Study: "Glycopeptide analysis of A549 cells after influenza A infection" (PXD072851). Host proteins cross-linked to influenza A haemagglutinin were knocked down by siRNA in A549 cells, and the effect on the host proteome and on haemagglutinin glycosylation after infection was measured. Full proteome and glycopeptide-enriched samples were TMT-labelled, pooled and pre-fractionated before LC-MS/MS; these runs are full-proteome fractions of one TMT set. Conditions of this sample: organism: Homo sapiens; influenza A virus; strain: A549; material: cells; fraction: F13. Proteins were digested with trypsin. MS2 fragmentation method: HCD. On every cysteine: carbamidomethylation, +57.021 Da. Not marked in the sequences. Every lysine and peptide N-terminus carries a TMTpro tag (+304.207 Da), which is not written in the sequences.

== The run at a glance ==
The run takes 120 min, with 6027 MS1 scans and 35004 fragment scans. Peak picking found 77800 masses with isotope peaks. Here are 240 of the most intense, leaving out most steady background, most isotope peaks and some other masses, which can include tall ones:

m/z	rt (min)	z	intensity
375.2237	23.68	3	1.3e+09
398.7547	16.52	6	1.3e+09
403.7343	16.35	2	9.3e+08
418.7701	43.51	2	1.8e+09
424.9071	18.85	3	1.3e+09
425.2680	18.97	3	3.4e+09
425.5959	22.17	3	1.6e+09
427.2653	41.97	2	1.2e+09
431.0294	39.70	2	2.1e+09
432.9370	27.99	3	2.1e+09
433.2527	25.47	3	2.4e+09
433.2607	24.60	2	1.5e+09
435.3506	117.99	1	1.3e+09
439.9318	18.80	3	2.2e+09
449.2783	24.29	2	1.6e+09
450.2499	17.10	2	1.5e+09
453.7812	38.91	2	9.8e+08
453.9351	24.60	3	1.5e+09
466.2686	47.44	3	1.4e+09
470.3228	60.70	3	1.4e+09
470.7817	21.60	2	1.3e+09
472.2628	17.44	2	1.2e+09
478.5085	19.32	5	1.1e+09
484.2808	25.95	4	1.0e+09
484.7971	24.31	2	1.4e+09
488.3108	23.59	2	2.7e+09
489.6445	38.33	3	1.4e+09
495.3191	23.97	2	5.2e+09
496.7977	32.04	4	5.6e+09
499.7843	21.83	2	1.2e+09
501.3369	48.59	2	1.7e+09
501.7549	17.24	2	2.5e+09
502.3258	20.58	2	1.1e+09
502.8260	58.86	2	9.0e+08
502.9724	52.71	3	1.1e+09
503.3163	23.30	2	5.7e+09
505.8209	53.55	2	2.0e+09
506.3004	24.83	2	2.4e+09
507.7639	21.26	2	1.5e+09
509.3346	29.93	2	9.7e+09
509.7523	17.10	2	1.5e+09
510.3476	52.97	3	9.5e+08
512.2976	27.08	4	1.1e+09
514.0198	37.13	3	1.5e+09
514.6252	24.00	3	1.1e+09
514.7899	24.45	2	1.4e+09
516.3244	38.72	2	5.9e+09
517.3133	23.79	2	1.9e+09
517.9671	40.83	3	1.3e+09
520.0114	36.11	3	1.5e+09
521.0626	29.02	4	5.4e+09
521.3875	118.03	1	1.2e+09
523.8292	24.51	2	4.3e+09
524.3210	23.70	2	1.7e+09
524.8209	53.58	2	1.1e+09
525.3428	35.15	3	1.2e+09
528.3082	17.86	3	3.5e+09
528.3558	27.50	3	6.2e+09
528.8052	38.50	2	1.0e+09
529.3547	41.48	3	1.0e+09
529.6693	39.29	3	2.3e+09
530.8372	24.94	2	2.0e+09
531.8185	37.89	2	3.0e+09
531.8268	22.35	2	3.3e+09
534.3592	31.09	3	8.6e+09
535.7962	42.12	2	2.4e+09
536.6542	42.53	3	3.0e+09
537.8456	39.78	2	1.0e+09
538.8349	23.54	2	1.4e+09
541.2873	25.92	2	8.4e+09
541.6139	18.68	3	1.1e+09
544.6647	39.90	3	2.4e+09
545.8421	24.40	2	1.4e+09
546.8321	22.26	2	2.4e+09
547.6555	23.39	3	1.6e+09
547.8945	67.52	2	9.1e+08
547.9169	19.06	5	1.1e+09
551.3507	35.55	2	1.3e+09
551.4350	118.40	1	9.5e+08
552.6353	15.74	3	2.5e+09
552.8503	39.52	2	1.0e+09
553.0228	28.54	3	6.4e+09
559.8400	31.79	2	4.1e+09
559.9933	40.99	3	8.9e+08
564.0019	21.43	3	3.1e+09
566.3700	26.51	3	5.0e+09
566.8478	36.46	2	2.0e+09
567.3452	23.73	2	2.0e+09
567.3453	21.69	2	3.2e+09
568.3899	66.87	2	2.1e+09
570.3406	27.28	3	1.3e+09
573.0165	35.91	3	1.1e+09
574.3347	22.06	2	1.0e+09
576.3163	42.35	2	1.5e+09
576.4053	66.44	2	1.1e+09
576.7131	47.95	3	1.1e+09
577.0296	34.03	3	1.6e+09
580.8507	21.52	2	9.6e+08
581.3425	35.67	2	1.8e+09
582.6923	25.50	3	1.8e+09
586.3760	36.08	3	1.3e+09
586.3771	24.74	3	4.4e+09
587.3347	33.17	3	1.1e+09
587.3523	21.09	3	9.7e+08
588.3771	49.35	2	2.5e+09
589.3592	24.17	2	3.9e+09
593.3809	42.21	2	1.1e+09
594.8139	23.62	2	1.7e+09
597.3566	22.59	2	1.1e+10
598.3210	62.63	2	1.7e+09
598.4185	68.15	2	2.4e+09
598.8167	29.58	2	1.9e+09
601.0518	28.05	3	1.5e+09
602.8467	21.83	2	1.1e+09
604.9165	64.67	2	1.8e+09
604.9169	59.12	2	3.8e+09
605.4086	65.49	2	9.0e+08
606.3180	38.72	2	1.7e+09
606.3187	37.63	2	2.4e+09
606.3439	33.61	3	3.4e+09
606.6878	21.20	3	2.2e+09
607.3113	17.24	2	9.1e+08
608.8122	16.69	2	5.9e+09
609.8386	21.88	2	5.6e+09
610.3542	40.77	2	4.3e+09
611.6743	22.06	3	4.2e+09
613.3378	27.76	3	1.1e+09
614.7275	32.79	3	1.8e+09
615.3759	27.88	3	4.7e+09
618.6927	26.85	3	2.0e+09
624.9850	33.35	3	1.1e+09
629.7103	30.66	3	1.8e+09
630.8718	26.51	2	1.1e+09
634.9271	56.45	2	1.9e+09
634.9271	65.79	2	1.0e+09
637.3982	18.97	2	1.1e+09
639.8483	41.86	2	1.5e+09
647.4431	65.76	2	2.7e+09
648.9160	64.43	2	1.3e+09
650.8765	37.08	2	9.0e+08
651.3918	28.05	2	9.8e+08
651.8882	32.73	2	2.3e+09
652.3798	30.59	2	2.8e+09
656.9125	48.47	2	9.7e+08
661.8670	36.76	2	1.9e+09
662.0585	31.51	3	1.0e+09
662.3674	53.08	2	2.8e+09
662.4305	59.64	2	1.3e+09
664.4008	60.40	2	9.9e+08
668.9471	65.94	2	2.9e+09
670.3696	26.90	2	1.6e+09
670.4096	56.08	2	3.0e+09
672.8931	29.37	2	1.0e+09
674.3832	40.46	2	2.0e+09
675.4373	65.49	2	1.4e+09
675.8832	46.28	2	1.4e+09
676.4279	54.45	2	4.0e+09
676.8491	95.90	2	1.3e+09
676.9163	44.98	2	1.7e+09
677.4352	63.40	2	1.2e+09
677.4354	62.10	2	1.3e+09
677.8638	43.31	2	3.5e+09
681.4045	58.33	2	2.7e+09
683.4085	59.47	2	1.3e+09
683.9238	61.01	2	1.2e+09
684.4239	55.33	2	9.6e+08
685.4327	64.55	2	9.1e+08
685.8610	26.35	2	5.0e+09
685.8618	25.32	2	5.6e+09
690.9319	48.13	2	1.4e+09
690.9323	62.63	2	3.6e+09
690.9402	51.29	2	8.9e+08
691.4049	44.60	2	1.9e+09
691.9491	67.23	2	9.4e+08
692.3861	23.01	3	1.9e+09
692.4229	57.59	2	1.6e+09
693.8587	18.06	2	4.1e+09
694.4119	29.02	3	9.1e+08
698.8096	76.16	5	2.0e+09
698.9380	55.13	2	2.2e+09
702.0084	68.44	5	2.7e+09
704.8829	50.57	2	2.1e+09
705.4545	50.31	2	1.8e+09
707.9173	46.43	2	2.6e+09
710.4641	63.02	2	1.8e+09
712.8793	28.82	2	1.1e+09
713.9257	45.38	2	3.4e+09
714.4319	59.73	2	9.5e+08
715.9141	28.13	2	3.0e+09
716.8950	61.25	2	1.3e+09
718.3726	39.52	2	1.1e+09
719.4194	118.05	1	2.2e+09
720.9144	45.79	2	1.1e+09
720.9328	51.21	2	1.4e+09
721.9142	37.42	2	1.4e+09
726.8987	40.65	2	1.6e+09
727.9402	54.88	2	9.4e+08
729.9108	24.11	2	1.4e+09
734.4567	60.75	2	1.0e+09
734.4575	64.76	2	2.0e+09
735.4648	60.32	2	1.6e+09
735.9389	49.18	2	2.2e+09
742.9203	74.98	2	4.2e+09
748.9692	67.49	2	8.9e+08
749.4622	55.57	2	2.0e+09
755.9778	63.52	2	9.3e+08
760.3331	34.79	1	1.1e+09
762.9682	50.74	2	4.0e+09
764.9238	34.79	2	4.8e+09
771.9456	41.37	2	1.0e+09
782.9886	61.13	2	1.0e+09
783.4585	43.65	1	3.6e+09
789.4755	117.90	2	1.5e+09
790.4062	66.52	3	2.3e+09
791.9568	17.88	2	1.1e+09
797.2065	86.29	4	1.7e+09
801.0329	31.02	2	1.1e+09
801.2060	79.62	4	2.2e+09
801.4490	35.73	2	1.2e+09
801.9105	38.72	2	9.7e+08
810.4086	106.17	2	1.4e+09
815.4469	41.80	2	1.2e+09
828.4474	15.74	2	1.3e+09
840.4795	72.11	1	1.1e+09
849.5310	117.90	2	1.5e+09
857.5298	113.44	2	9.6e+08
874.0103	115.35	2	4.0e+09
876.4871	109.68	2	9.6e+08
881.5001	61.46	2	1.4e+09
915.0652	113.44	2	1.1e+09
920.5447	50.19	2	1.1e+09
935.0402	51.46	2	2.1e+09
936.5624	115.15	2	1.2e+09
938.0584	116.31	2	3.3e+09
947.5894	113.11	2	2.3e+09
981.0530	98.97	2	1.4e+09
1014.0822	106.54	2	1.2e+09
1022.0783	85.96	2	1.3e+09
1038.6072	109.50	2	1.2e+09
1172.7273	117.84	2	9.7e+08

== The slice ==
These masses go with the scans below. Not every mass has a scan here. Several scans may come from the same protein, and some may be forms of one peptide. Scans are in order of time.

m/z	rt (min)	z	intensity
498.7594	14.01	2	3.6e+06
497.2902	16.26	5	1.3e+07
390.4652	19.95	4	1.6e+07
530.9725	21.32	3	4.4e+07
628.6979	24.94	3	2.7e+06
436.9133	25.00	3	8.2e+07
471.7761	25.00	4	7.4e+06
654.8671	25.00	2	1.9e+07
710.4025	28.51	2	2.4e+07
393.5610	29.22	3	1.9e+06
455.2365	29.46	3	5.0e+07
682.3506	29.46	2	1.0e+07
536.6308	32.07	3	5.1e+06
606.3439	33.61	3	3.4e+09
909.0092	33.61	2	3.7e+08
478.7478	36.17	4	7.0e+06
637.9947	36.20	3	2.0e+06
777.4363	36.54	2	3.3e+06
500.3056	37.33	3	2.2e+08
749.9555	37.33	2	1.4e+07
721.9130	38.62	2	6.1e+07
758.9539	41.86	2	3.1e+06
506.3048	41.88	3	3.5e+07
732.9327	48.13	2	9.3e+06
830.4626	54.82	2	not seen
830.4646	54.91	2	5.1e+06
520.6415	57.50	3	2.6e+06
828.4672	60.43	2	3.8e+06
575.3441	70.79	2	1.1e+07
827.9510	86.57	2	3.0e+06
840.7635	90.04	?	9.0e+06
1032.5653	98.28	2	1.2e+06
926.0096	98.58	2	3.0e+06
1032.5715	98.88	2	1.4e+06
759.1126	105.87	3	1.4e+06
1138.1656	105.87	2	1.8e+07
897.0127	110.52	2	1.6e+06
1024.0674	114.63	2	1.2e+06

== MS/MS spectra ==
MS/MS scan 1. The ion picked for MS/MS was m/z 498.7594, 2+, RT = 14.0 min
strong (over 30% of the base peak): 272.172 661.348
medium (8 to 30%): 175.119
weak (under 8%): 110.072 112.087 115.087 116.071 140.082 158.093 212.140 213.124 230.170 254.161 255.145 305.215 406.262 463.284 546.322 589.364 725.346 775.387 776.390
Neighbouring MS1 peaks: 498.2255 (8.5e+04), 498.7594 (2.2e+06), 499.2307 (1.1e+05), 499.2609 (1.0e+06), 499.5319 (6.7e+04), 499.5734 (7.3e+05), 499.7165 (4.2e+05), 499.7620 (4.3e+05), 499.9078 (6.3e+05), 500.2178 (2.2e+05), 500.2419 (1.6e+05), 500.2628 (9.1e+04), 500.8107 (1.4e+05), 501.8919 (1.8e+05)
Ion assignments: -
Best candidate: none found

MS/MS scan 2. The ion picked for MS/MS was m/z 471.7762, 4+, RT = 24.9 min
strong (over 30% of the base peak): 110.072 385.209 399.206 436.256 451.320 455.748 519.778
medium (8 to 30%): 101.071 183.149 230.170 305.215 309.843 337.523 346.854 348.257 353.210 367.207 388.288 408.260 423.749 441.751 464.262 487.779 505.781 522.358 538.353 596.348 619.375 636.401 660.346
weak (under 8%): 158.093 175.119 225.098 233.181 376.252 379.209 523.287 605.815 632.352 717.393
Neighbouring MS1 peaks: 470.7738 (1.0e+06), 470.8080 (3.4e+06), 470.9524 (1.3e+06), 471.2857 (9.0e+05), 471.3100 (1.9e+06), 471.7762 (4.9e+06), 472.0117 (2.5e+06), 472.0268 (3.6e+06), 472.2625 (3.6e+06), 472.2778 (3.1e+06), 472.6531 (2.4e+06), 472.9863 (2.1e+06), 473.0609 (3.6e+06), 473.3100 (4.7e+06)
Ion assignments: 451.320 = y1 +K; 522.358 = y2 +A; 636.401 = y3 +N; 376.252 = b1 +A; 523.287 = b2 +M(ox); 660.346 = b3 +H; 399.206 = b4^2 +H; 455.748 = b5^2 +L; 519.778 = b6^2 +Q; 346.854 = b6^3; 379.209 = b7^3 +P; 717.393 = b10^2 +LNA; 619.375 = y3-NH3; 596.348 = b3-CH4SO; 348.257 = a1; 632.352 = a3; 101.071 = imm Q; 110.072 = imm H; 305.215 = tag ion
Best candidate: AM(ox)HHLQPLNAK
Confidence: 99%
Protein: Ankyrin repeat- and BTB/POZ domain-containing protein 3 (ABTB3, A6QL63)

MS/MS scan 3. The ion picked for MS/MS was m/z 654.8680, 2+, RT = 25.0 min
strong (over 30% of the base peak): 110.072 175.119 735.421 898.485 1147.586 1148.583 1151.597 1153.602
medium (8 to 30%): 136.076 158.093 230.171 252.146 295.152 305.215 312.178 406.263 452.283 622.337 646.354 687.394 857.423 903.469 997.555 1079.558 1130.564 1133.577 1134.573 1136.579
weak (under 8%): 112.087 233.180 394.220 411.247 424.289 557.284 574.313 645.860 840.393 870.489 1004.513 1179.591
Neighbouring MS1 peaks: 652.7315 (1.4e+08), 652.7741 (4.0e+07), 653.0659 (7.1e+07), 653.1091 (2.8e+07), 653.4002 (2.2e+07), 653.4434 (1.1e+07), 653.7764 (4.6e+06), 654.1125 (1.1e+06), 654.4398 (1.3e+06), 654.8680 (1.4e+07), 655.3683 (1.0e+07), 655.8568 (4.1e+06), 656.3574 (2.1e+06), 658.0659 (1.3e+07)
Ion assignments: 175.119 = y1 +R; 312.178 = y2 +H; 411.247 = y3 +V; 574.313 = y4 +Y; 687.394 = y5 +I; 903.469 = y7 +SE; 406.263 = b1 +T; 622.337 = b3 +SE; 735.421 = b4 +I; 898.485 = b5 +Y; 997.555 = b6 +V; 158.093 = y1-NH3; 295.152 = y2-NH3; 394.220 = y3-NH3; 557.284 = y4-NH3; 870.489 = a5; 645.860 = precursor-H2O^2; 646.354 = precursor-NH3^2; 110.072 = imm H; 112.087 = imm R-NH3; 136.076 = imm Y; 305.215 = tag ion
Best candidate: TSEIYVHR
Confidence: 99%
Protein: ATP-dependent RNA helicase DDX24 (DDX24, Q9GZR7)

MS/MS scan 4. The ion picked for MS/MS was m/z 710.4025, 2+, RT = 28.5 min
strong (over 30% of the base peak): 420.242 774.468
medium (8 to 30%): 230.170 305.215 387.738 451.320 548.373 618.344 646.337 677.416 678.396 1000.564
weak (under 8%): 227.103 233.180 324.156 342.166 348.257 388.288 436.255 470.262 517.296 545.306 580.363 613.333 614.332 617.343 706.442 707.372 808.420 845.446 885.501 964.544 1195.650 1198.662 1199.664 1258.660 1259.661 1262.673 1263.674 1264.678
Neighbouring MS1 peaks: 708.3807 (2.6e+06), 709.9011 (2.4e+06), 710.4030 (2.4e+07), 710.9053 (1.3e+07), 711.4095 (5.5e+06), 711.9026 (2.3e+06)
Ion assignments: 451.320 = y1 +K; 580.363 = y2 +E; 677.416 = y3 +P; 774.468 = y4 +P; 387.738 = y4^2; 1000.564 = y6 +PE; 420.242 = b1 +D; 517.296 = b2 +P; 646.337 = b3 +E; 885.501 = y5-H2O; 618.344 = a3; 227.103 = int. PE; 324.156 = int. PEP; 305.215 = tag ion
Best candidate: DPEPPEK
Confidence: 99%
Protein: Exosome complex component 10 (EXOSC10, Q01780)

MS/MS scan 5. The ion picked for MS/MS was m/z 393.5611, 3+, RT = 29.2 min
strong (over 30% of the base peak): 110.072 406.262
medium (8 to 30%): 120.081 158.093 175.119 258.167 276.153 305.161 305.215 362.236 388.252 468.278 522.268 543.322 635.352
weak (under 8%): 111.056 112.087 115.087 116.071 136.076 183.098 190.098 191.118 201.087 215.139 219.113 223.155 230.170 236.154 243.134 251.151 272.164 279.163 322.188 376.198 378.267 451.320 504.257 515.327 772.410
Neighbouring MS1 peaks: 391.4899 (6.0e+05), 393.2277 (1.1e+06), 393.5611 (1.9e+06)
Ion assignments: 175.119 = y1 +R; 322.188 = y2 +F; 522.268 = y4 +EA; 635.352 = y5 +L; 772.410 = y6 +H; 406.262 = b1 +T; 543.322 = b2 +H; 272.164 = b2^2; 158.093 = y1-NH3; 305.161 = y2-NH3; 376.198 = y3-NH3; 504.257 = y4-H2O; 378.267 = a1; 515.327 = a2; 191.118 = int. AF-CO; 201.087 = int. EA; 215.139 = int. LE-CO; 219.113 = int. AF; 223.155 = int. HL-CO; 243.134 = int. LE; 251.151 = int. HL; 110.072 = imm H; 112.087 = imm R-NH3; 120.081 = imm F; 305.215 = tag ion
Best candidate: THLEAFR isolated at M+1
Confidence: 99%
Protein: Ubiquitin carboxyl-terminal hydrolase 34 (USP34, Q70CQ2)

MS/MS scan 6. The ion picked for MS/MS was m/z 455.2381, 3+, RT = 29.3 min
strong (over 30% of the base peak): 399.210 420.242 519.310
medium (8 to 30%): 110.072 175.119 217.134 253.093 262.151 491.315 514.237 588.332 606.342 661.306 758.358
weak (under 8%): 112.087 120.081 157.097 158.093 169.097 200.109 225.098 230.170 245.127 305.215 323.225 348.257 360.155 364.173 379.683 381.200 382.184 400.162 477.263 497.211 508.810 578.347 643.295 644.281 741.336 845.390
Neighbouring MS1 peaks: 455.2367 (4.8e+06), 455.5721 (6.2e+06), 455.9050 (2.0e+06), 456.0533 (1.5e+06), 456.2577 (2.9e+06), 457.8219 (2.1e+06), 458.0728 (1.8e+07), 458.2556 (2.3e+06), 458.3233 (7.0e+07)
Ion assignments: 175.119 = y1 +R; 262.151 = y2 +S; 399.210 = y3 +H; 200.109 = y3^2; 514.237 = y4 +D; 661.306 = y5 +F; 758.358 = y6 +P; 379.683 = y6^2; 845.390 = y7 +S; 420.242 = b1 +D; 519.310 = b2 +V; 606.342 = b3 +S; 158.093 = y1-NH3; 245.127 = y2-NH3; 381.200 = y3-H2O; 382.184 = y3-NH3; 497.211 = y4-NH3; 643.295 = y5-H2O; 644.281 = y5-NH3; 741.336 = y6-NH3; 588.332 = b3-H2O; 491.315 = a2; 578.347 = a3; 225.098 = int. HS; 253.093 = int. DH; 360.155 = int. PFD; 400.162 = int. FDH; 110.072 = imm H; 112.087 = imm R-NH3; 120.081 = imm F; 305.215 = tag ion
Best candidate: DVSPFDHSR
Confidence: 99%
Protein: Tyrosine-protein phosphatase non-receptor type 1 (PTPN1, P18031)

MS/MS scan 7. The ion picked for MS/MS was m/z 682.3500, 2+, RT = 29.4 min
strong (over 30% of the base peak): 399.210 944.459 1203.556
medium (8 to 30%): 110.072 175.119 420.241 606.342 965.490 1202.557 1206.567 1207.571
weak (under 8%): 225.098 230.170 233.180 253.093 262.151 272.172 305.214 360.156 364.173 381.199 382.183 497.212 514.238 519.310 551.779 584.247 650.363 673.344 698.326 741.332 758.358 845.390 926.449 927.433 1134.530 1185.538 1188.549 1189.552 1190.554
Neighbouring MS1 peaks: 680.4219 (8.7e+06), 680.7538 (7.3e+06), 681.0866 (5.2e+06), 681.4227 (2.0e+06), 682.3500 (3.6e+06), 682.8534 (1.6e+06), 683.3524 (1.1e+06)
Same neutral mass as scan 6, in a different charge state and at about the same time. Shared peaks include scan 6's b2, b3, y1, y2, y3, y4, y6 and y7.
Ion assignments: 175.119 = y1 +R; 262.151 = y2 +S; 399.210 = y3 +H; 514.238 = y4 +D; 758.358 = y6 +PF; 845.390 = y7 +S; 944.459 = y8 +V; 420.241 = b1 +D; 519.310 = b2 +V; 606.342 = b3 +S; 965.490 = b6 +PFD; 551.779 = b7^2 +H; 381.199 = y3-H2O; 382.183 = y3-NH3; 497.212 = y4-NH3; 741.332 = y6-NH3; 926.449 = y8-H2O; 927.433 = y8-NH3; 673.344 = precursor-H2O^2; 225.098 = int. HS; 253.093 = int. DH; 360.156 = int. PFD; 584.247 = int. PFDHS; 110.072 = imm H; 305.214 = tag ion
Best candidate: DVSPFDHSR
Confidence: 99%
Protein: Tyrosine-protein phosphatase non-receptor type 1 (PTPN1, P18031)

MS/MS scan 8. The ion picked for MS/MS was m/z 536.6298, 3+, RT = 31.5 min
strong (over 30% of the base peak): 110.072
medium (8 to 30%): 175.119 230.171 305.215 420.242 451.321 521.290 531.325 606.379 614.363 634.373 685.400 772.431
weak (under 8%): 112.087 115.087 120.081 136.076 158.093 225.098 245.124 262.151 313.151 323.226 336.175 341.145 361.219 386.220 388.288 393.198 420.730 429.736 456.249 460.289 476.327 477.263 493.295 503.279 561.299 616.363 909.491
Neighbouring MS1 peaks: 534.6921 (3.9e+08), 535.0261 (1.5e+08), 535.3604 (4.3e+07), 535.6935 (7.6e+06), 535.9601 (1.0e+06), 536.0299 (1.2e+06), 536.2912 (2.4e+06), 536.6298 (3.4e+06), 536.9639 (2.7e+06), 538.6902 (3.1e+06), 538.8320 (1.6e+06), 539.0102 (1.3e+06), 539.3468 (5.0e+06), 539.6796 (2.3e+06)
Ion assignments: 175.119 = y1 +R; 262.151 = y2 +S; 361.219 = y3 +V; 460.289 = y4 +V; 531.325 = y5 +A; 420.242 = b1 +D; 521.290 = b2 +T; 634.373 = b3 +L; 386.220 = b4^2 +H; 429.736 = b5^2 +S; 158.093 = y1-NH3; 245.124 = y2-NH3; 614.363 = y6-CH4SO; 685.400 = y7-CH4SO; 772.431 = y8-CH4SO; 909.491 = y9-CH4SO; 503.279 = b2-H2O; 616.363 = b3-H2O; 420.730 = b5-H2O^2; 456.249 = b6-H2O^2; 493.295 = a2; 606.379 = a3; 225.098 = int. HS; 110.072 = imm H; 112.087 = imm R-NH3; 305.215 = tag ion
Best candidate: DTLHSAM(ox)AVVSR isolated at M+1
Confidence: 90%
Protein: E3 ubiquitin-protein ligase HECTD1 (HECTD1, Q9ULT8)

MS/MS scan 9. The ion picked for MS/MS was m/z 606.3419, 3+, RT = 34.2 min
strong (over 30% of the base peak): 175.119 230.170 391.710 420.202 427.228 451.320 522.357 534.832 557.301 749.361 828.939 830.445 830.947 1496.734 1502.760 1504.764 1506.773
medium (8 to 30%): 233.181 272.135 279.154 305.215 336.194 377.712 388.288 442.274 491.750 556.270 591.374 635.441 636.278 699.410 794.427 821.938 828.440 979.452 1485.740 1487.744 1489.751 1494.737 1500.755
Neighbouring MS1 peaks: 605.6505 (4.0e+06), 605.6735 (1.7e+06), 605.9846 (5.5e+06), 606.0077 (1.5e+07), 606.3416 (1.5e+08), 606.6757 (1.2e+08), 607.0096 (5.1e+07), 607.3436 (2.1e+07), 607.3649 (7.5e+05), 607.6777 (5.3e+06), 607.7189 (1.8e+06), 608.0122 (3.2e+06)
Ion assignments: 451.320 = y1 +K; 522.357 = y2 +A; 635.441 = y3 +L; 442.274 = b1 +H; 557.301 = b2 +D; 279.154 = b2^2; 391.710 = b4^2 +PQ; 427.228 = b5^2 +A; 491.750 = b6^2 +E; 556.270 = b7^2 +E; 305.215 = tag ion
Best candidate: HDPQAEEALAK
Confidence: 99%
Protein: Cohesin subunit SA-1 (STAG1, Q8WVM7)
Likely co-fragmented peptide: TKTEISEMNR, 3+, precursor 606.34. Ions: 175.119 = y1; 420.202 = y3; 636.278 = y5; 749.361 = y6; 979.452 = y8

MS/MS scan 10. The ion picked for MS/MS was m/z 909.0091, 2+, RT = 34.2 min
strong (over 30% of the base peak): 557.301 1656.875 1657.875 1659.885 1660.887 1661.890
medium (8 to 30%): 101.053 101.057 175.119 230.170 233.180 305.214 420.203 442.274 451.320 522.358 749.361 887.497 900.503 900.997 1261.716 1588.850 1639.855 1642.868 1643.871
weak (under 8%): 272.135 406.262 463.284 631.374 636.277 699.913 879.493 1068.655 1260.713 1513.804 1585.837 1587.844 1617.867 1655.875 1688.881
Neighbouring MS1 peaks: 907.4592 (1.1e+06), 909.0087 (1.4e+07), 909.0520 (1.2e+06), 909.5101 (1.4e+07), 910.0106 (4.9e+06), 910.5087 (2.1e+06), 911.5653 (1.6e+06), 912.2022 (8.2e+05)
Ion assignments: 175.119 = y1 +R; 420.203 = y3 +MN; 636.277 = y5 +SE; 749.361 = y6 +I; 406.262 = b1 +T; 1068.655 = b4 +KTE; 272.135 = y2-NH3; 900.503 = precursor-NH3^2; 305.214 = tag ion; 900.997 = precursor-NH3^2+i
Best candidate: TKTEISEMNR
Confidence: 90%
Protein: Keratin, type II cytoskeletal 8 (KRT8, P05787) (or a close relative)

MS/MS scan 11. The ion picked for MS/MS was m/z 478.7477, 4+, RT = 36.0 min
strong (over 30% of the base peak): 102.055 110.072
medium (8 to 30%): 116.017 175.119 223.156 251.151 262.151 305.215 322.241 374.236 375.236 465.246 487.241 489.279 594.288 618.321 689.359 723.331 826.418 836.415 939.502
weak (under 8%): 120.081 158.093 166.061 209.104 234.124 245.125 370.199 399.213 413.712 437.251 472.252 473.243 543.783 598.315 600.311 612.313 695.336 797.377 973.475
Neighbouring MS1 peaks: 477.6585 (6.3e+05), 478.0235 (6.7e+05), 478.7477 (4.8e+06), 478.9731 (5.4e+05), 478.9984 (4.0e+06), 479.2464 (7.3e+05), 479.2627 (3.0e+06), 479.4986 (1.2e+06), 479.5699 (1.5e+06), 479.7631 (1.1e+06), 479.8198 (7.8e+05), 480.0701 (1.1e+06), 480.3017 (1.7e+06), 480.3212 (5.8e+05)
Ion assignments: 175.119 = y1 +R; 262.151 = y2 +S; 375.236 = y3 +L; 489.279 = y4 +N; 618.321 = y5 +E; 689.359 = y6 +A; 826.418 = y7 +H; 413.712 = y7^2; 939.502 = y8 +L; 465.246 = b1 +C; 594.288 = b2 +E; 723.331 = b3 +E; 836.415 = b4 +L; 973.475 = b5 +H; 487.241 = b5^2; 543.783 = b6^2 +L; 612.313 = b7^2 +H; 158.093 = y1-NH3; 245.125 = y2-NH3; 472.252 = y4-NH3; 600.311 = y5-H2O; 437.251 = a1; 695.336 = a3; 209.104 = int. HA; 223.156 = int. LH-CO; 251.151 = int. LH; 102.055 = imm E; 110.072 = imm H; 305.215 = tag ion
Best candidate: CEELHLHAENLSR
Confidence: 99%
Protein: Ubiquitin carboxyl-terminal hydrolase 34 (USP34, Q70CQ2)

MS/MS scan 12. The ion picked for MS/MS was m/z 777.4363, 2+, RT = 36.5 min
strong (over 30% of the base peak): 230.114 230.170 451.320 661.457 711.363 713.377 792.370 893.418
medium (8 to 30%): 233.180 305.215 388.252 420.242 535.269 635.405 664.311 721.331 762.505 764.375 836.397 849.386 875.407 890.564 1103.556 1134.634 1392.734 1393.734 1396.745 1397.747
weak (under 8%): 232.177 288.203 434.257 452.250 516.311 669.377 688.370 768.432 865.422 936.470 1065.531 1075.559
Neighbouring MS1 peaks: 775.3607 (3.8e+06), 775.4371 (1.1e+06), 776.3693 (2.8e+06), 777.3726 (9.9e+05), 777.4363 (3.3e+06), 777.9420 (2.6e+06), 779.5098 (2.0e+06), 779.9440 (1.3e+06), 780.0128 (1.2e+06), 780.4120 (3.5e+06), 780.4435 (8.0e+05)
Ion assignments: 451.320 = y1 +K; 661.457 = y3 +PI; 762.505 = y4 +T; 890.564 = y6 +GA; 1134.634 = y8 +DE; 420.242 = b1 +D; 535.269 = b2 +D; 664.311 = b3 +E; 721.331 = b4 +G; 792.370 = b5 +A; 893.418 = b6 +T; 1103.556 = b8 +PI; 875.407 = b6-H2O; 764.375 = a5; 865.422 = a6; 1075.559 = a8; 768.432 = precursor-H2O^2; 230.114 = int. GAT; 305.215 = tag ion
Best candidate: DDEGATPIK
Confidence: 99%
Protein: Ubiquitin carboxyl-terminal hydrolase 34 (USP34, Q70CQ2)

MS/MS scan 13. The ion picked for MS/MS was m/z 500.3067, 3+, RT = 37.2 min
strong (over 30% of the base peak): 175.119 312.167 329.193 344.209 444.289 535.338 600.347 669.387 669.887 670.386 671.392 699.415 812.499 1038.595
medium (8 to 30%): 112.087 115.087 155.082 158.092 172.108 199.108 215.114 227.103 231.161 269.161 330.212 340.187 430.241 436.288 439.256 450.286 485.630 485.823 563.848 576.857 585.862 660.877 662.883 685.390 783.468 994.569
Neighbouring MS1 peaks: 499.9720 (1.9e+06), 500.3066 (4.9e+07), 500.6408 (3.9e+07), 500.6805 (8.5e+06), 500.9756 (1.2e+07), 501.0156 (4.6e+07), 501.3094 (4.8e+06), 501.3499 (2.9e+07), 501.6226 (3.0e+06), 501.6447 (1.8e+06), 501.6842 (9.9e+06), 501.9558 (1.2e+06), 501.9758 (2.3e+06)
Ion assignments: 175.119 = y1 +R; 329.193 = y3 +PG; 430.241 = y4 +T; 600.347 = y6 +VA; 699.415 = y7 +V; 812.499 = y8 +I; 1038.595 = y10 +PE; 231.161 = b1^2 +R; 344.209 = b3^2 +PE; 450.286 = b5^2 +IV; 535.338 = b7^2 +VA; 585.862 = b8^2 +T; 158.092 = y1-NH3; 215.114 = y2-NH3; 312.167 = y3-NH3; 670.386 = b3-NH3; 783.468 = b4-NH3; 576.857 = b8-H2O^2; 155.082 = int. PG; 199.108 = int. TP; 227.103 = int. PE; 340.187 = int. PEI; 439.256 = int. PEIV; 112.087 = imm R-NH3
Best candidate: RPEIVVATPGR
Confidence: 99%
Protein: ATP-dependent RNA helicase DDX24 (DDX24, Q9GZR7)

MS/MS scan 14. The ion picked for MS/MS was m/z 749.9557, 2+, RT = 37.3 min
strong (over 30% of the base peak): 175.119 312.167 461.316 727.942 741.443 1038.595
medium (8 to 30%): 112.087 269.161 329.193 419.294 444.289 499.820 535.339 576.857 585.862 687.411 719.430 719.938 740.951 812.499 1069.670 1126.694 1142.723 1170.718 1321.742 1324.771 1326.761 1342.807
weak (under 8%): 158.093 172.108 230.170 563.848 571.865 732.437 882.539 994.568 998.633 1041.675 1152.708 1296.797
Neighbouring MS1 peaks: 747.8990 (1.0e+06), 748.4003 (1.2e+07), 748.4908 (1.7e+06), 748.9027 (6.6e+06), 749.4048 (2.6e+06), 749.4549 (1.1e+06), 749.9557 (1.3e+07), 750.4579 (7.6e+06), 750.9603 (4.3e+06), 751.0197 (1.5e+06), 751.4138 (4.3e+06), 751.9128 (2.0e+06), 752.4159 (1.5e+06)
The same neutral mass as scan 13, at another charge and at about the same time. The peaks in common include scan 13's b7^2, b8^2, y1, y3, y8 and y10.
Ion assignments: 175.119 = y1 +R; 329.193 = y3 +PG; 812.499 = y8; 1038.595 = y10 +PE; 461.316 = b1 +R; 687.411 = b3 +PE; 998.633 = b6 +IVV; 499.820 = b6^2; 1069.670 = b7 +A; 535.339 = b7^2; 1170.718 = b8 +T; 585.862 = b8^2; 158.093 = y1-NH3; 312.167 = y3-NH3; 882.539 = b5-NH3; 1152.708 = b8-H2O; 576.857 = b8-H2O^2; 1041.675 = a7; 1142.723 = a8; 740.951 = precursor-H2O^2; 741.443 = precursor-NH3^2; 112.087 = imm R-NH3
Best candidate: RPEIVVATPGR
Confidence: 99%
Protein: ATP-dependent RNA helicase DDX24 (DDX24, Q9GZR7)

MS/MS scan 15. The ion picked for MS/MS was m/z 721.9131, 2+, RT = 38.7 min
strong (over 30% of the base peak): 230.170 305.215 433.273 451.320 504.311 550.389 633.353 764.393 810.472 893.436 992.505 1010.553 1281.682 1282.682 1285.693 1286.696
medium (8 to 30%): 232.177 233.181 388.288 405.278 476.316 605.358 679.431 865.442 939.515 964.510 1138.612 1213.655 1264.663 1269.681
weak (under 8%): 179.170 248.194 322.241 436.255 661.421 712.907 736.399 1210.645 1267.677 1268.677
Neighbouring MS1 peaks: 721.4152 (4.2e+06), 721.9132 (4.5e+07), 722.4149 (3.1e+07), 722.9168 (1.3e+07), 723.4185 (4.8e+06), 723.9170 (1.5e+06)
Ion assignments: 451.320 = y1 +K; 550.389 = y2 +V; 679.431 = y3 +E; 810.472 = y4 +M; 939.515 = y5 +E; 1010.553 = y6 +A; 433.273 = b1 +Q; 504.311 = b2 +A; 633.353 = b3 +E; 764.393 = b4 +M; 893.436 = b5 +E; 992.505 = b6 +V; 661.421 = y3-H2O; 405.278 = a1; 476.316 = a2; 605.358 = a3; 736.399 = a4; 865.442 = a5; 964.510 = a6; 712.907 = precursor-H2O^2; 305.215 = tag ion
Best candidate: QAEMEVK
Confidence: 99%
Protein: UBX domain-containing protein 4 (UBXN4, Q92575)

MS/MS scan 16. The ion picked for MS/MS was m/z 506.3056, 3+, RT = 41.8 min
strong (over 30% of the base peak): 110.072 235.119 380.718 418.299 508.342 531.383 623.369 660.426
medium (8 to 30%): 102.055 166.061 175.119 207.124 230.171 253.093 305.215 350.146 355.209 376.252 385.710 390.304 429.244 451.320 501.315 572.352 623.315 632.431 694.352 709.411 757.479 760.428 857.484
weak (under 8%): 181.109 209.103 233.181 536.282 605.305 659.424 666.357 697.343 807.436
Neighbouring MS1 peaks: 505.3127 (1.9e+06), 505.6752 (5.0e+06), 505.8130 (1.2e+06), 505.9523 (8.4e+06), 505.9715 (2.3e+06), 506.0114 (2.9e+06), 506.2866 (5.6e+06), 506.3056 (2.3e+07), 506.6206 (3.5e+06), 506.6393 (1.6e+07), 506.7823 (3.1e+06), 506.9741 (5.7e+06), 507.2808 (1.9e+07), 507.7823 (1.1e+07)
Ion assignments: 451.320 = y1 +K; 508.342 = y2 +G; 623.369 = y3 +N(deam); 760.428 = y4 +H; 380.718 = y4^2; 857.484 = y5 +P; 429.244 = y5^2; 418.299 = b1 +I; 531.383 = b2 +L; 660.426 = b3 +E; 757.479 = b4 +P; 390.304 = a1; 632.431 = a3; 207.124 = int. PH-CO; 235.119 = int. PH; 253.093 = int. HN(deam); 350.146 = int. PHN(deam); 102.055 = imm E; 110.072 = imm H; 305.215 = tag ion
Best candidate: ILEPHN(deam)GK
Confidence: 99%
Protein: Tyrosine-protein phosphatase non-receptor type 1 (PTPN1, P18031)

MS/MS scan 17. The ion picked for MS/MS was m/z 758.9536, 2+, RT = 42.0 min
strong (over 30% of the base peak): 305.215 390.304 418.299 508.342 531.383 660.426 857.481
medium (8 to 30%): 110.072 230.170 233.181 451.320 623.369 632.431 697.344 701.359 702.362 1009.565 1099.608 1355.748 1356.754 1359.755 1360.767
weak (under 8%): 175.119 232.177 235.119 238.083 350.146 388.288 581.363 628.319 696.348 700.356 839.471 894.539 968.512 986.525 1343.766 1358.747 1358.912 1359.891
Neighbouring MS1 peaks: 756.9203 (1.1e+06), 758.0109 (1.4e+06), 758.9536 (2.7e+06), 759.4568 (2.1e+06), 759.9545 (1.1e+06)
Same neutral mass as scan 16, in a different charge state and at about the same time. Recurring here: scan 16's b1, b2, b3, y1, y2, y3 and y5.
Ion assignments: 451.320 = y1 +K; 508.342 = y2 +G; 623.369 = y3 +N(deam); 857.481 = y5 +PH; 986.525 = y6 +E; 1099.608 = y7 +L; 418.299 = b1 +I; 531.383 = b2 +L; 660.426 = b3 +E; 894.539 = b5 +PH; 1009.565 = b6 +N(deam); 968.512 = y6-H2O; 390.304 = a1; 632.431 = a3; 235.119 = int. PH; 350.146 = int. PHN(deam); 110.072 = imm H; 305.215 = tag ion
Best candidate: ILEPHN(deam)GK
Confidence: 99%
Protein: Tyrosine-protein phosphatase non-receptor type 1 (PTPN1, P18031)

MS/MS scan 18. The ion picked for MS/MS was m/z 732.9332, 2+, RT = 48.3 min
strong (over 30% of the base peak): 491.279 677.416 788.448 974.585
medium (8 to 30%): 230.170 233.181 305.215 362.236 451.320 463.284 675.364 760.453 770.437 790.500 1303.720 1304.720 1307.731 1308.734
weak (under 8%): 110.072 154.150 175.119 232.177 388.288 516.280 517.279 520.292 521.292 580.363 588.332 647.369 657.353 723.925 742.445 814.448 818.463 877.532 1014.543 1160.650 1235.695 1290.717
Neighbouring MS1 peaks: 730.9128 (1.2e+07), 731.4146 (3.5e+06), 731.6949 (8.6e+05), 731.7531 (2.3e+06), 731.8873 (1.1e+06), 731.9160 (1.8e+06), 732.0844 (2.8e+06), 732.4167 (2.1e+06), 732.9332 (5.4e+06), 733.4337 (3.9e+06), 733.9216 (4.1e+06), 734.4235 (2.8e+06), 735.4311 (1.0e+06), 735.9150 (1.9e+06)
Ion assignments: 451.320 = y1 +K; 580.363 = y2 +E; 677.416 = y3 +P; 790.500 = y4 +L; 877.532 = y5 +S; 974.585 = y6 +P; 362.236 = b1 +G; 491.279 = b2 +E; 588.332 = b3 +P; 675.364 = b4 +S; 788.448 = b5 +L; 1014.543 = b7 +PE; 657.353 = b4-H2O; 770.437 = b5-H2O; 463.284 = a2; 647.369 = a4; 760.453 = a5; 723.925 = precursor-H2O^2; 305.215 = tag ion
Best candidate: GEPSLPEK
Confidence: 99%
Protein: Tyrosine-protein phosphatase non-receptor type 1 (PTPN1, P18031)

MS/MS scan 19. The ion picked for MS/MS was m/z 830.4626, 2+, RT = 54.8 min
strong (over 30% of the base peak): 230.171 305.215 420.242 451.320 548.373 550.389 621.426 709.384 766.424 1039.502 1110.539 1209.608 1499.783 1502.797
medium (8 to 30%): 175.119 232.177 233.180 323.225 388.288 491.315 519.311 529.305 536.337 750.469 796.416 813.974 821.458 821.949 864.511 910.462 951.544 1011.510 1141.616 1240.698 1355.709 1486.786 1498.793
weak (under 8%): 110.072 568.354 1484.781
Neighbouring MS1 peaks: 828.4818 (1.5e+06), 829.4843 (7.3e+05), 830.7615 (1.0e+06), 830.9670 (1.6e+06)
Ion assignments: 451.320 = y1 +K; 550.389 = y2 +V; 621.426 = y3 +A; 750.469 = y4 +E; 864.511 = y5 +N; 951.544 = y6 +S; 1141.616 = y7 +W(kyn); 1240.698 = y8 +V; 420.242 = b1 +D; 519.311 = b2 +V; 709.384 = b3 +W(kyn); 796.416 = b4 +S; 910.462 = b5 +N; 1039.502 = b6 +E; 1110.539 = b7 +A; 1209.608 = b8 +V; 491.315 = a2; 1011.510 = a6; 821.458 = precursor-H2O^2; 821.949 = precursor-NH3^2; 305.215 = tag ion
Best candidate: DVW(kyn)SNEAVK
Confidence: 90%
Protein: UBX domain-containing protein 7 (UBXN7, O94888)

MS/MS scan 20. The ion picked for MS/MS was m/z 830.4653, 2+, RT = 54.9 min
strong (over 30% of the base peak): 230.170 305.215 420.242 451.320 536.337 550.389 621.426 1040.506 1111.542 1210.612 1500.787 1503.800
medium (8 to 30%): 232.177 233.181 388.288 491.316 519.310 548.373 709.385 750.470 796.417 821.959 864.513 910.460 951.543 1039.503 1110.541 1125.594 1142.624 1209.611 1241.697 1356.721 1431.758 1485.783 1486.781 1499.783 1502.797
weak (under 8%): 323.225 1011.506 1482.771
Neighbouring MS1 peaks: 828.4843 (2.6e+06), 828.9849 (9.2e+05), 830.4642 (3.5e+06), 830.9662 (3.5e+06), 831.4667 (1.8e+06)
Same precursor as scan 19 and at about the same time. Shared peaks include that scan's b7, b8, y1, y2, y3, y4, y5 and y6.
Ion assignments: 451.320 = y1 +K; 550.389 = y2 +V; 621.426 = y3 +A; 750.470 = y4 +E; 864.513 = y5 +N; 951.543 = y6 +S; 420.242 = b1 +D; 519.310 = b2 +V; 709.385 = b3 +W(kyn); 796.417 = b4 +S; 910.460 = b5 +N; 1039.503 = b6 +E; 1110.541 = b7 +A; 1209.611 = b8 +V; 491.316 = a2; 1011.506 = a6; 821.959 = precursor-NH3^2; 305.215 = tag ion; 1040.506 = b6+i
Best candidate: DVW(kyn)SNEAVK
Confidence: 90%
Protein: UBX domain-containing protein 7 (UBXN7, O94888)

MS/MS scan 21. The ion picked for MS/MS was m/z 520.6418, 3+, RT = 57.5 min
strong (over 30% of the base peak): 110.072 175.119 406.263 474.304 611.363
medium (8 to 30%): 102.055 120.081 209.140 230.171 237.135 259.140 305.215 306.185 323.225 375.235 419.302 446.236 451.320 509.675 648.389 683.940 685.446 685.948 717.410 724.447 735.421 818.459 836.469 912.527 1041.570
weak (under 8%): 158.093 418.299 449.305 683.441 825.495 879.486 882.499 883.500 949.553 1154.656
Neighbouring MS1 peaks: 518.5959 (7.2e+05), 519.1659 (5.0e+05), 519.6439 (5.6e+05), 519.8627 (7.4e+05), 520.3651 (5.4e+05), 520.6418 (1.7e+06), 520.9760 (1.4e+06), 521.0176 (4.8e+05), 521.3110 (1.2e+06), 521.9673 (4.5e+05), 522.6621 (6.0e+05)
Ion assignments: 175.119 = y1 +R; 375.235 = y3 +VT; 474.304 = y4 +V; 611.363 = y5 +H; 306.185 = y5^2; 724.447 = y6 +I; 825.495 = y7 +T; 912.527 = y8 +S; 1041.570 = y9 +E; 1154.656 = y10 +I; 406.263 = b1 +T; 648.389 = b3 +IE; 735.421 = b4 +S; 836.469 = b5 +T; 949.553 = b6 +I; 158.093 = y1-NH3; 259.140 = y2-NH3; 717.410 = b4-H2O; 818.459 = b5-H2O; 209.140 = int. HV-CO; 237.135 = int. HV; 102.055 = imm E; 110.072 = imm H; 305.215 = tag ion
Best candidate: TIESTIHVVTR
Confidence: 99%
Protein: Ubiquitin carboxyl-terminal hydrolase 34 (USP34, Q70CQ2)

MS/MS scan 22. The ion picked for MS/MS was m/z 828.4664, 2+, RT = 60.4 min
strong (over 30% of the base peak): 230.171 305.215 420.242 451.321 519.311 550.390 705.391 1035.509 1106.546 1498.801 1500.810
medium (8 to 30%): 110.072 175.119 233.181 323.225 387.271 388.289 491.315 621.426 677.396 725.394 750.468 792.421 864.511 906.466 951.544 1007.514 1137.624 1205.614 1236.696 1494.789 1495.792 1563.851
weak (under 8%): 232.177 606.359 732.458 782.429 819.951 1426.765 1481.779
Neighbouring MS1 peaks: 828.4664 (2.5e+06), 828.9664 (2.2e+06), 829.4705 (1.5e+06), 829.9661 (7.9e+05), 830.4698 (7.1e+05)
Against scan 19, this peptide measures about 3.99 Da lighter. The peaks in common include scan 19's b1, b2, y1, y2, y3, y4, y5 and y6. Shifted by that mass: scan 19's b3 to 705.391, b4 to 792.421, b5 to 906.466, b6 to 1035.509, b7 to 1106.546.
Ion assignments: 451.321 = y1 +K; 550.390 = y2 +V; 621.426 = y3 +A; 750.468 = y4 +E; 864.511 = y5 +N; 951.544 = y6 +S; 1137.624 = y7 +W; 1236.696 = y8 +V; 420.242 = b1 +D; 519.311 = b2 +V; 705.391 = b3 +W; 792.421 = b4 +S; 906.466 = b5 +N; 1035.509 = b6 +E; 1106.546 = b7 +A; 1205.614 = b8 +V; 732.458 = y4-H2O; 491.315 = a2; 677.396 = a3; 1007.514 = a6; 819.951 = precursor-NH3^2; 305.215 = tag ion
Best candidate: DVWSNEAVK
Confidence: 99%
Protein: UBX domain-containing protein 7 (UBXN7, O94888)

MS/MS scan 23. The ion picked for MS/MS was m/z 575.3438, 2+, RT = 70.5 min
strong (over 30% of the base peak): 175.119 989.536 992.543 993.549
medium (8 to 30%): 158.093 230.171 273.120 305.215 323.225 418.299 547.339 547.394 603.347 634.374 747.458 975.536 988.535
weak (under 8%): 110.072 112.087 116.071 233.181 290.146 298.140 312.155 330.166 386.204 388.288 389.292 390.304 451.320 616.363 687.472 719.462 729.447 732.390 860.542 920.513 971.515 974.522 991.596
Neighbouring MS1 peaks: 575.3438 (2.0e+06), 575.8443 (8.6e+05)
Ion assignments: 175.119 = y1 +R; 290.146 = y2 +D; 603.347 = y5 +SLI; 732.390 = y6 +E; 418.299 = b1 +I; 547.339 = b2 +E; 634.374 = b3 +S; 747.458 = b4 +L; 860.542 = b5 +I; 158.093 = y1-NH3; 273.120 = y2-NH3; 386.204 = y3-NH3; 616.363 = b3-H2O; 729.447 = b4-H2O; 390.304 = a1; 719.462 = a4; 312.155 = int. ESL-H2O; 330.166 = int. ESL; 112.087 = imm R-NH3; 305.215 = tag ion
Best candidate: IESLIDR
Confidence: 75%
Close rivals: IESLLDR (20%)
Protein: Cullin-4B (CUL4B, Q13620) (or a close relative)

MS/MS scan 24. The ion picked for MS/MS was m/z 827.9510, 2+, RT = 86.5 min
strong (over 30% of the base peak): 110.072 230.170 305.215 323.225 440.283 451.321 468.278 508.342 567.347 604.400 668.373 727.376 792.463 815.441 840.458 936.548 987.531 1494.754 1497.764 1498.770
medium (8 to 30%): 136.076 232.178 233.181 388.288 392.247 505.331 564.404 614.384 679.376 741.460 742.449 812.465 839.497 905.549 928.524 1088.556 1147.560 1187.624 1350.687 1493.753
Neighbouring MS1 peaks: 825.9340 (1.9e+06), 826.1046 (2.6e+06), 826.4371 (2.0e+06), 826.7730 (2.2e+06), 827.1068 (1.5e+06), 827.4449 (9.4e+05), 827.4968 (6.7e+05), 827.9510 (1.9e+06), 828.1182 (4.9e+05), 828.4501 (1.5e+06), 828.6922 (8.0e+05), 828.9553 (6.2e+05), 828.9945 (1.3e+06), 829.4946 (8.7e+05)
Ion assignments: 451.321 = y1 +K; 508.342 = y2 +G; 668.373 = y3 +C; 815.441 = y4 +F; 928.524 = y5 +L; 1088.556 = y6 +C; 1187.624 = y7 +V; 468.278 = b1 +Y; 567.347 = b2 +V; 727.376 = b3 +C; 840.458 = b4 +L; 987.531 = b5 +F; 1147.560 = b6 +C; 440.283 = a1; 812.465 = a4; 136.076 = imm Y; 305.215 = tag ion
Best candidate: YVCLFCGK
Confidence: 99%
Protein: Ubiquitin carboxyl-terminal hydrolase 34 (USP34, Q70CQ2)

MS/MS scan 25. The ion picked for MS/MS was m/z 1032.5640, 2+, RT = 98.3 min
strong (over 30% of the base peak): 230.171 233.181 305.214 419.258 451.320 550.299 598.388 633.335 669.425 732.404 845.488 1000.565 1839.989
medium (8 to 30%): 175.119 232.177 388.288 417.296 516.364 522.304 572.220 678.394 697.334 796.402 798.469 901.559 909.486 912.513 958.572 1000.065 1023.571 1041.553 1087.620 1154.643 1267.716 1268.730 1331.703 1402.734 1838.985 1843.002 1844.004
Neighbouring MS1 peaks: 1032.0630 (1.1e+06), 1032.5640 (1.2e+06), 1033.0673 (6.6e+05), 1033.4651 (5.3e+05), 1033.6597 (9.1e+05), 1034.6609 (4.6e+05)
Ion assignments: 451.320 = y1 +K; 598.388 = y2 +F; 669.425 = y3 +A; 798.469 = y4 +E; 912.513 = y5 +N; 1041.553 = y6 +E; 1154.643 = y7 +I; 1267.716 = y8 +L; 419.258 = b1 +N; 550.299 = b2 +M; 697.334 = b3 +M(ox); 796.402 = b4 +V; 909.486 = b5 +L; 633.335 = b3-CH4SO; 732.404 = b4-CH4SO; 845.488 = b5-CH4SO; 958.572 = b6-CH4SO; 1087.620 = b7-CH4SO; 522.304 = a2; 1000.065 = precursor-CH4SO^2; 305.214 = tag ion; 1000.565 = precursor-CH4SO^2+i; 1268.730 = y8+i
Best candidate: NMM(ox)VLIENEAFK isolated at M+1
Confidence: 98%
Protein: Ankyrin repeat- and BTB/POZ domain-containing protein 3 (ABTB3, A6QL63)

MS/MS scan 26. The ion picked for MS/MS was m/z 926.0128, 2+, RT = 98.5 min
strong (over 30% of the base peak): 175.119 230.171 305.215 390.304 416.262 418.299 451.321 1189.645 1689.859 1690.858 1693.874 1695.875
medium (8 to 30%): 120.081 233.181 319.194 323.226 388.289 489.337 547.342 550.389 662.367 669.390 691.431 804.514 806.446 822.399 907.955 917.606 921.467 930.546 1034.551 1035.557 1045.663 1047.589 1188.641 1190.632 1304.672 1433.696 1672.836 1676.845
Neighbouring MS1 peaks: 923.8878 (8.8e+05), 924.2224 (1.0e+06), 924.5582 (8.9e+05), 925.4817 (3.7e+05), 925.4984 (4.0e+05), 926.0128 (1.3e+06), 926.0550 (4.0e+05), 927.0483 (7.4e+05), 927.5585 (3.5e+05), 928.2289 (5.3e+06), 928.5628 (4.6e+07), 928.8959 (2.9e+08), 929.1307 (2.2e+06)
Ion assignments: 175.119 = y1 +R; 416.262 = y4 +VAA; 1188.641 = y11; 418.299 = b1 +L; 547.342 = b2 +E; 662.367 = b3 +D; 822.399 = b4 +C; 921.467 = b5 +V; 1034.551 = b6 +L; 390.304 = a1; 305.215 = tag ion; 1035.557 = b6+i; 1189.645 = y11+i
Best candidate: LEDCVLLATDVAAR isolated at M+1
Confidence: 90%
Protein: ATP-dependent RNA helicase DDX24 (DDX24, Q9GZR7)

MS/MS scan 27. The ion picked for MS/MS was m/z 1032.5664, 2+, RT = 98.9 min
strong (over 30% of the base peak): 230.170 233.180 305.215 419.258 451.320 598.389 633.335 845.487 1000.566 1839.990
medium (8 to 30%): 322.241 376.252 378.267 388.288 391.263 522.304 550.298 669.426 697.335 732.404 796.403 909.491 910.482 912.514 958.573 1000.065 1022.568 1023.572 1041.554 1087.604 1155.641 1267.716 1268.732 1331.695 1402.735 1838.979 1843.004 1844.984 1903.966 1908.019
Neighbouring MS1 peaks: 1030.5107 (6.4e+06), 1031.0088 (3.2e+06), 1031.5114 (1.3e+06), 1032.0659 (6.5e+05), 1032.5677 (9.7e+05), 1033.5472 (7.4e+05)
Ion assignments: 451.320 = y1 +K; 598.389 = y2 +F; 669.426 = y3 +A; 912.514 = y5 +NE; 1041.554 = y6 +E; 1267.716 = y8 +LI; 419.258 = b1 +N; 550.298 = b2 +M; 697.335 = b3 +M(ox); 796.403 = b4 +V; 909.491 = b5 +L; 1022.568 = b6 +I; 633.335 = b3-CH4SO; 732.404 = b4-CH4SO; 845.487 = b5-CH4SO; 958.573 = b6-CH4SO; 391.263 = a1; 522.304 = a2; 1000.065 = precursor-CH4SO^2; 305.215 = tag ion; 1000.566 = precursor-CH4SO^2+i; 1023.572 = b6+i
Best candidate: NMM(ox)VLIENEAFK isolated at M+1
Confidence: 98%
Protein: Ankyrin repeat- and BTB/POZ domain-containing protein 3 (ABTB3, A6QL63)

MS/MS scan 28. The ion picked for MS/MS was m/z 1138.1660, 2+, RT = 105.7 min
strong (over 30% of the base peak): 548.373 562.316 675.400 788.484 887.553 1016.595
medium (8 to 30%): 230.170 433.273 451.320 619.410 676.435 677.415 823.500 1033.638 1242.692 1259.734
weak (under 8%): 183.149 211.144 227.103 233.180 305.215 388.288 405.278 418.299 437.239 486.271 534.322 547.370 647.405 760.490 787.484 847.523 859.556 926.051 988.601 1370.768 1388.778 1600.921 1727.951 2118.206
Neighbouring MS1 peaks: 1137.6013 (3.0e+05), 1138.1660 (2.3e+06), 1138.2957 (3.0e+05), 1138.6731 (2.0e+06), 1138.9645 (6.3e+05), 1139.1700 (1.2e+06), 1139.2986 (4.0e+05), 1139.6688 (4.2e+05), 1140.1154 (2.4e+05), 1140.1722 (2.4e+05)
Ion assignments: 451.320 = y1 +K; 548.373 = y2 +P; 619.410 = y3 +A; 676.435 = y4 +G; 823.500 = y5 +F; 1033.638 = y7 +PL; 1259.734 = y9 +PE; 1388.778 = y10 +E; 1600.921 = y12 +LV; 433.273 = b1 +Q; 562.316 = b2 +E; 675.400 = b3 +I; 788.484 = b4 +L; 887.553 = b5 +V; 1016.595 = b6 +E; 1242.692 = b8 +PE; 1727.951 = b13; 1370.768 = y10-H2O; 405.278 = a1; 534.322 = a2; 647.405 = a3; 760.490 = a4; 859.556 = a5; 988.601 = a6; 183.149 = int. PL-CO; 211.144 = int. PL; 227.103 = int. EP; 437.239 = int. PEPL; 486.271 = int. PLFGA; 305.215 = tag ion
Best candidate: QEILVEPEPLFGAPK
Confidence: 99%
Protein: UBX domain-containing protein 7 (UBXN7, O94888)

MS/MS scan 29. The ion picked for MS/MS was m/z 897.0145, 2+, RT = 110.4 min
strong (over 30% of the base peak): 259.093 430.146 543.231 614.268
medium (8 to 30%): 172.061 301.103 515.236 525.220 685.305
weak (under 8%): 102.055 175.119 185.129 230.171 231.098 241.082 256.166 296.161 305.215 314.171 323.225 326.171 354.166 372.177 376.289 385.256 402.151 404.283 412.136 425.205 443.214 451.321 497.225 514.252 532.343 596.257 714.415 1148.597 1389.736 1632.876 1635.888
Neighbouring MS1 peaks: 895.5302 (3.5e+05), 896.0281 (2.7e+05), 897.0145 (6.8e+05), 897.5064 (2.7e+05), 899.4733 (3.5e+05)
Ion assignments: 175.119 = y1 +R; 385.256 = y3 +IP; 714.415 = y6 +LSE; 1148.597 = y10; 1389.736 = y12 +QI; 404.283 = b1 +V; 532.343 = b2 +Q; 376.289 = a1; 102.055 = imm E; 305.215 = tag ion
Best candidate: VQIFTADLSEIPR
Confidence: 90%
Protein: Histone-lysine N-methyltransferase, H3 lysine-36 specific (NSD1, Q96L73)

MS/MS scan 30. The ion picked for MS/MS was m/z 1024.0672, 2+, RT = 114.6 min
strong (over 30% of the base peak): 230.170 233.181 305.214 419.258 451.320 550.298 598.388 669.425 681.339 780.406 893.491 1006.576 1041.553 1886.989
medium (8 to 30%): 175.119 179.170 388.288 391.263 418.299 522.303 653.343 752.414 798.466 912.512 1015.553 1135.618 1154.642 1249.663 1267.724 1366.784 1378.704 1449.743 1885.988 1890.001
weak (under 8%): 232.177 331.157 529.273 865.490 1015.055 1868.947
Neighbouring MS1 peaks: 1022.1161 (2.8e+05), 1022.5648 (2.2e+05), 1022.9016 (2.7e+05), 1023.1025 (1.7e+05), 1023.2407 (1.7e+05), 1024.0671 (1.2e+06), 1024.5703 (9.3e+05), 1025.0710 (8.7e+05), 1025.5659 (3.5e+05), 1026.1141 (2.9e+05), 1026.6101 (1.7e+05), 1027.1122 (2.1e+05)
Ion assignments: 451.320 = y1 +K; 598.388 = y2 +F; 669.425 = y3 +A; 798.466 = y4 +E; 912.512 = y5 +N; 1041.553 = y6 +E; 1154.642 = y7 +I; 1267.724 = y8 +L; 1366.784 = y9 +V; 419.258 = b1 +N; 550.298 = b2 +M; 681.339 = b3 +M; 780.406 = b4 +V; 893.491 = b5 +L; 1006.576 = b6 +I; 1135.618 = b7 +E; 1249.663 = b8 +N; 1378.704 = b9 +E; 1449.743 = b10 +A; 391.263 = a1; 522.303 = a2; 653.343 = a3; 752.414 = a4; 865.490 = a5; 1015.055 = precursor-H2O^2; 1015.553 = precursor-NH3^2; 305.214 = tag ion
Best candidate: NMMVLIENEAFK
Confidence: 99%
Protein: Ankyrin repeat- and BTB/POZ domain-containing protein 3 (ABTB3, A6QL63)

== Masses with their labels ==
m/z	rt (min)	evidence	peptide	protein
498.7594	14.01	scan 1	unknown	-
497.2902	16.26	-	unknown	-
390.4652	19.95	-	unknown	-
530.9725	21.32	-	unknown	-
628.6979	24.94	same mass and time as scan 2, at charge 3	AM(ox)HHLQPLNAK	ABTB3
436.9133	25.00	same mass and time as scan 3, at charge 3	TSEIYVHR	DDX24
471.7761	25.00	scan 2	AM(ox)HHLQPLNAK	ABTB3
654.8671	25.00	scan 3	TSEIYVHR	DDX24
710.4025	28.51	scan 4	DPEPPEK	EXOSC10
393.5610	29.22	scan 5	THLEAFR isolated at M+1	USP34
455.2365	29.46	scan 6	DVSPFDHSR	PTPN1
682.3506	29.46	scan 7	DVSPFDHSR	PTPN1
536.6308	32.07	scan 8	DTLHSAM(ox)AVVSR isolated at M+1	HECTD1
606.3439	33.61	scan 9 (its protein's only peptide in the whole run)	HDPQAEEALAK	STAG1 (rests on one peptide)
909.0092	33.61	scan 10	TKTEISEMNR	KRT8 (or a close relative)
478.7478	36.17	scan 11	CEELHLHAENLSR	USP34
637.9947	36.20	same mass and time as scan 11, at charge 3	CEELHLHAENLSR	USP34
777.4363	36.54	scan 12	DDEGATPIK	USP34
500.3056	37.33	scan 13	RPEIVVATPGR	DDX24
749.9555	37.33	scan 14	RPEIVVATPGR	DDX24
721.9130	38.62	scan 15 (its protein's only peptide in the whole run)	QAEMEVK	UBXN4 (rests on one peptide)
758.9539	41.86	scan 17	ILEPHN(deam)GK	PTPN1
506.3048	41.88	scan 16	ILEPHN(deam)GK	PTPN1
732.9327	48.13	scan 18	GEPSLPEK	PTPN1
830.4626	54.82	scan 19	DVW(kyn)SNEAVK	UBXN7
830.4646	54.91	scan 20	DVW(kyn)SNEAVK	UBXN7
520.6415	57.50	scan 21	TIESTIHVVTR	USP34
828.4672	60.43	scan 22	DVWSNEAVK	UBXN7
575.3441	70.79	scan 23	IESLIDR (I or L uncertain)	CUL4B (or a close relative)
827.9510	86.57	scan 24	YVCLFCGK	USP34
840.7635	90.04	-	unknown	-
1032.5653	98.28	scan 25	NMM(ox)VLIENEAFK isolated at M+1	ABTB3
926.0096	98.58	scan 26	LEDCVLLATDVAAR isolated at M+1	DDX24
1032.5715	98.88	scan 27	NMM(ox)VLIENEAFK isolated at M+1	ABTB3
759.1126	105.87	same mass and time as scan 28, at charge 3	QEILVEPEPLFGAPK	UBXN7
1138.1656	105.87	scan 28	QEILVEPEPLFGAPK	UBXN7
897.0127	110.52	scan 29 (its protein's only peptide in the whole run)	VQIFTADLSEIPR	NSD1 (rests on one peptide)
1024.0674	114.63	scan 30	NMMVLIENEAFK	ABTB3

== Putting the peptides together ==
- Scans 2, 25, 27 and 30: 2 peptides of Ankyrin repeat- and BTB/POZ domain-containing protein 3 (ABTB3, A6QL63). These scans cover residues 435-445 and 1053-1064 of its 1104 residues.
- Scans 3, 13, 14 and 26: 3 peptides of ATP-dependent RNA helicase DDX24 (DDX24, Q9GZR7). These scans cover residues 437-447, 636-649 and 667-674 of its 859 residues.
- Scans 5, 11, 12, 21 and 24: 5 peptides of Ubiquitin carboxyl-terminal hydrolase 34 (USP34, Q70CQ2). These scans cover residues 212-219, 1173-1179, 1380-1392, 3345-3353 and 3526-3536 of its 3546 residues.
- Scans 6, 7, 16, 17 and 18: 3 peptides of Tyrosine-protein phosphatase non-receptor type 1 (PTPN1, P18031). These scans cover residues 48-56, 316-323 and 390-397 of its 435 residues.
- Scans 19, 20, 22 and 28: 2 peptides of UBX domain-containing protein 7 (UBXN7, O94888). These scans cover residues 85-99 and 186-194 of its 489 residues.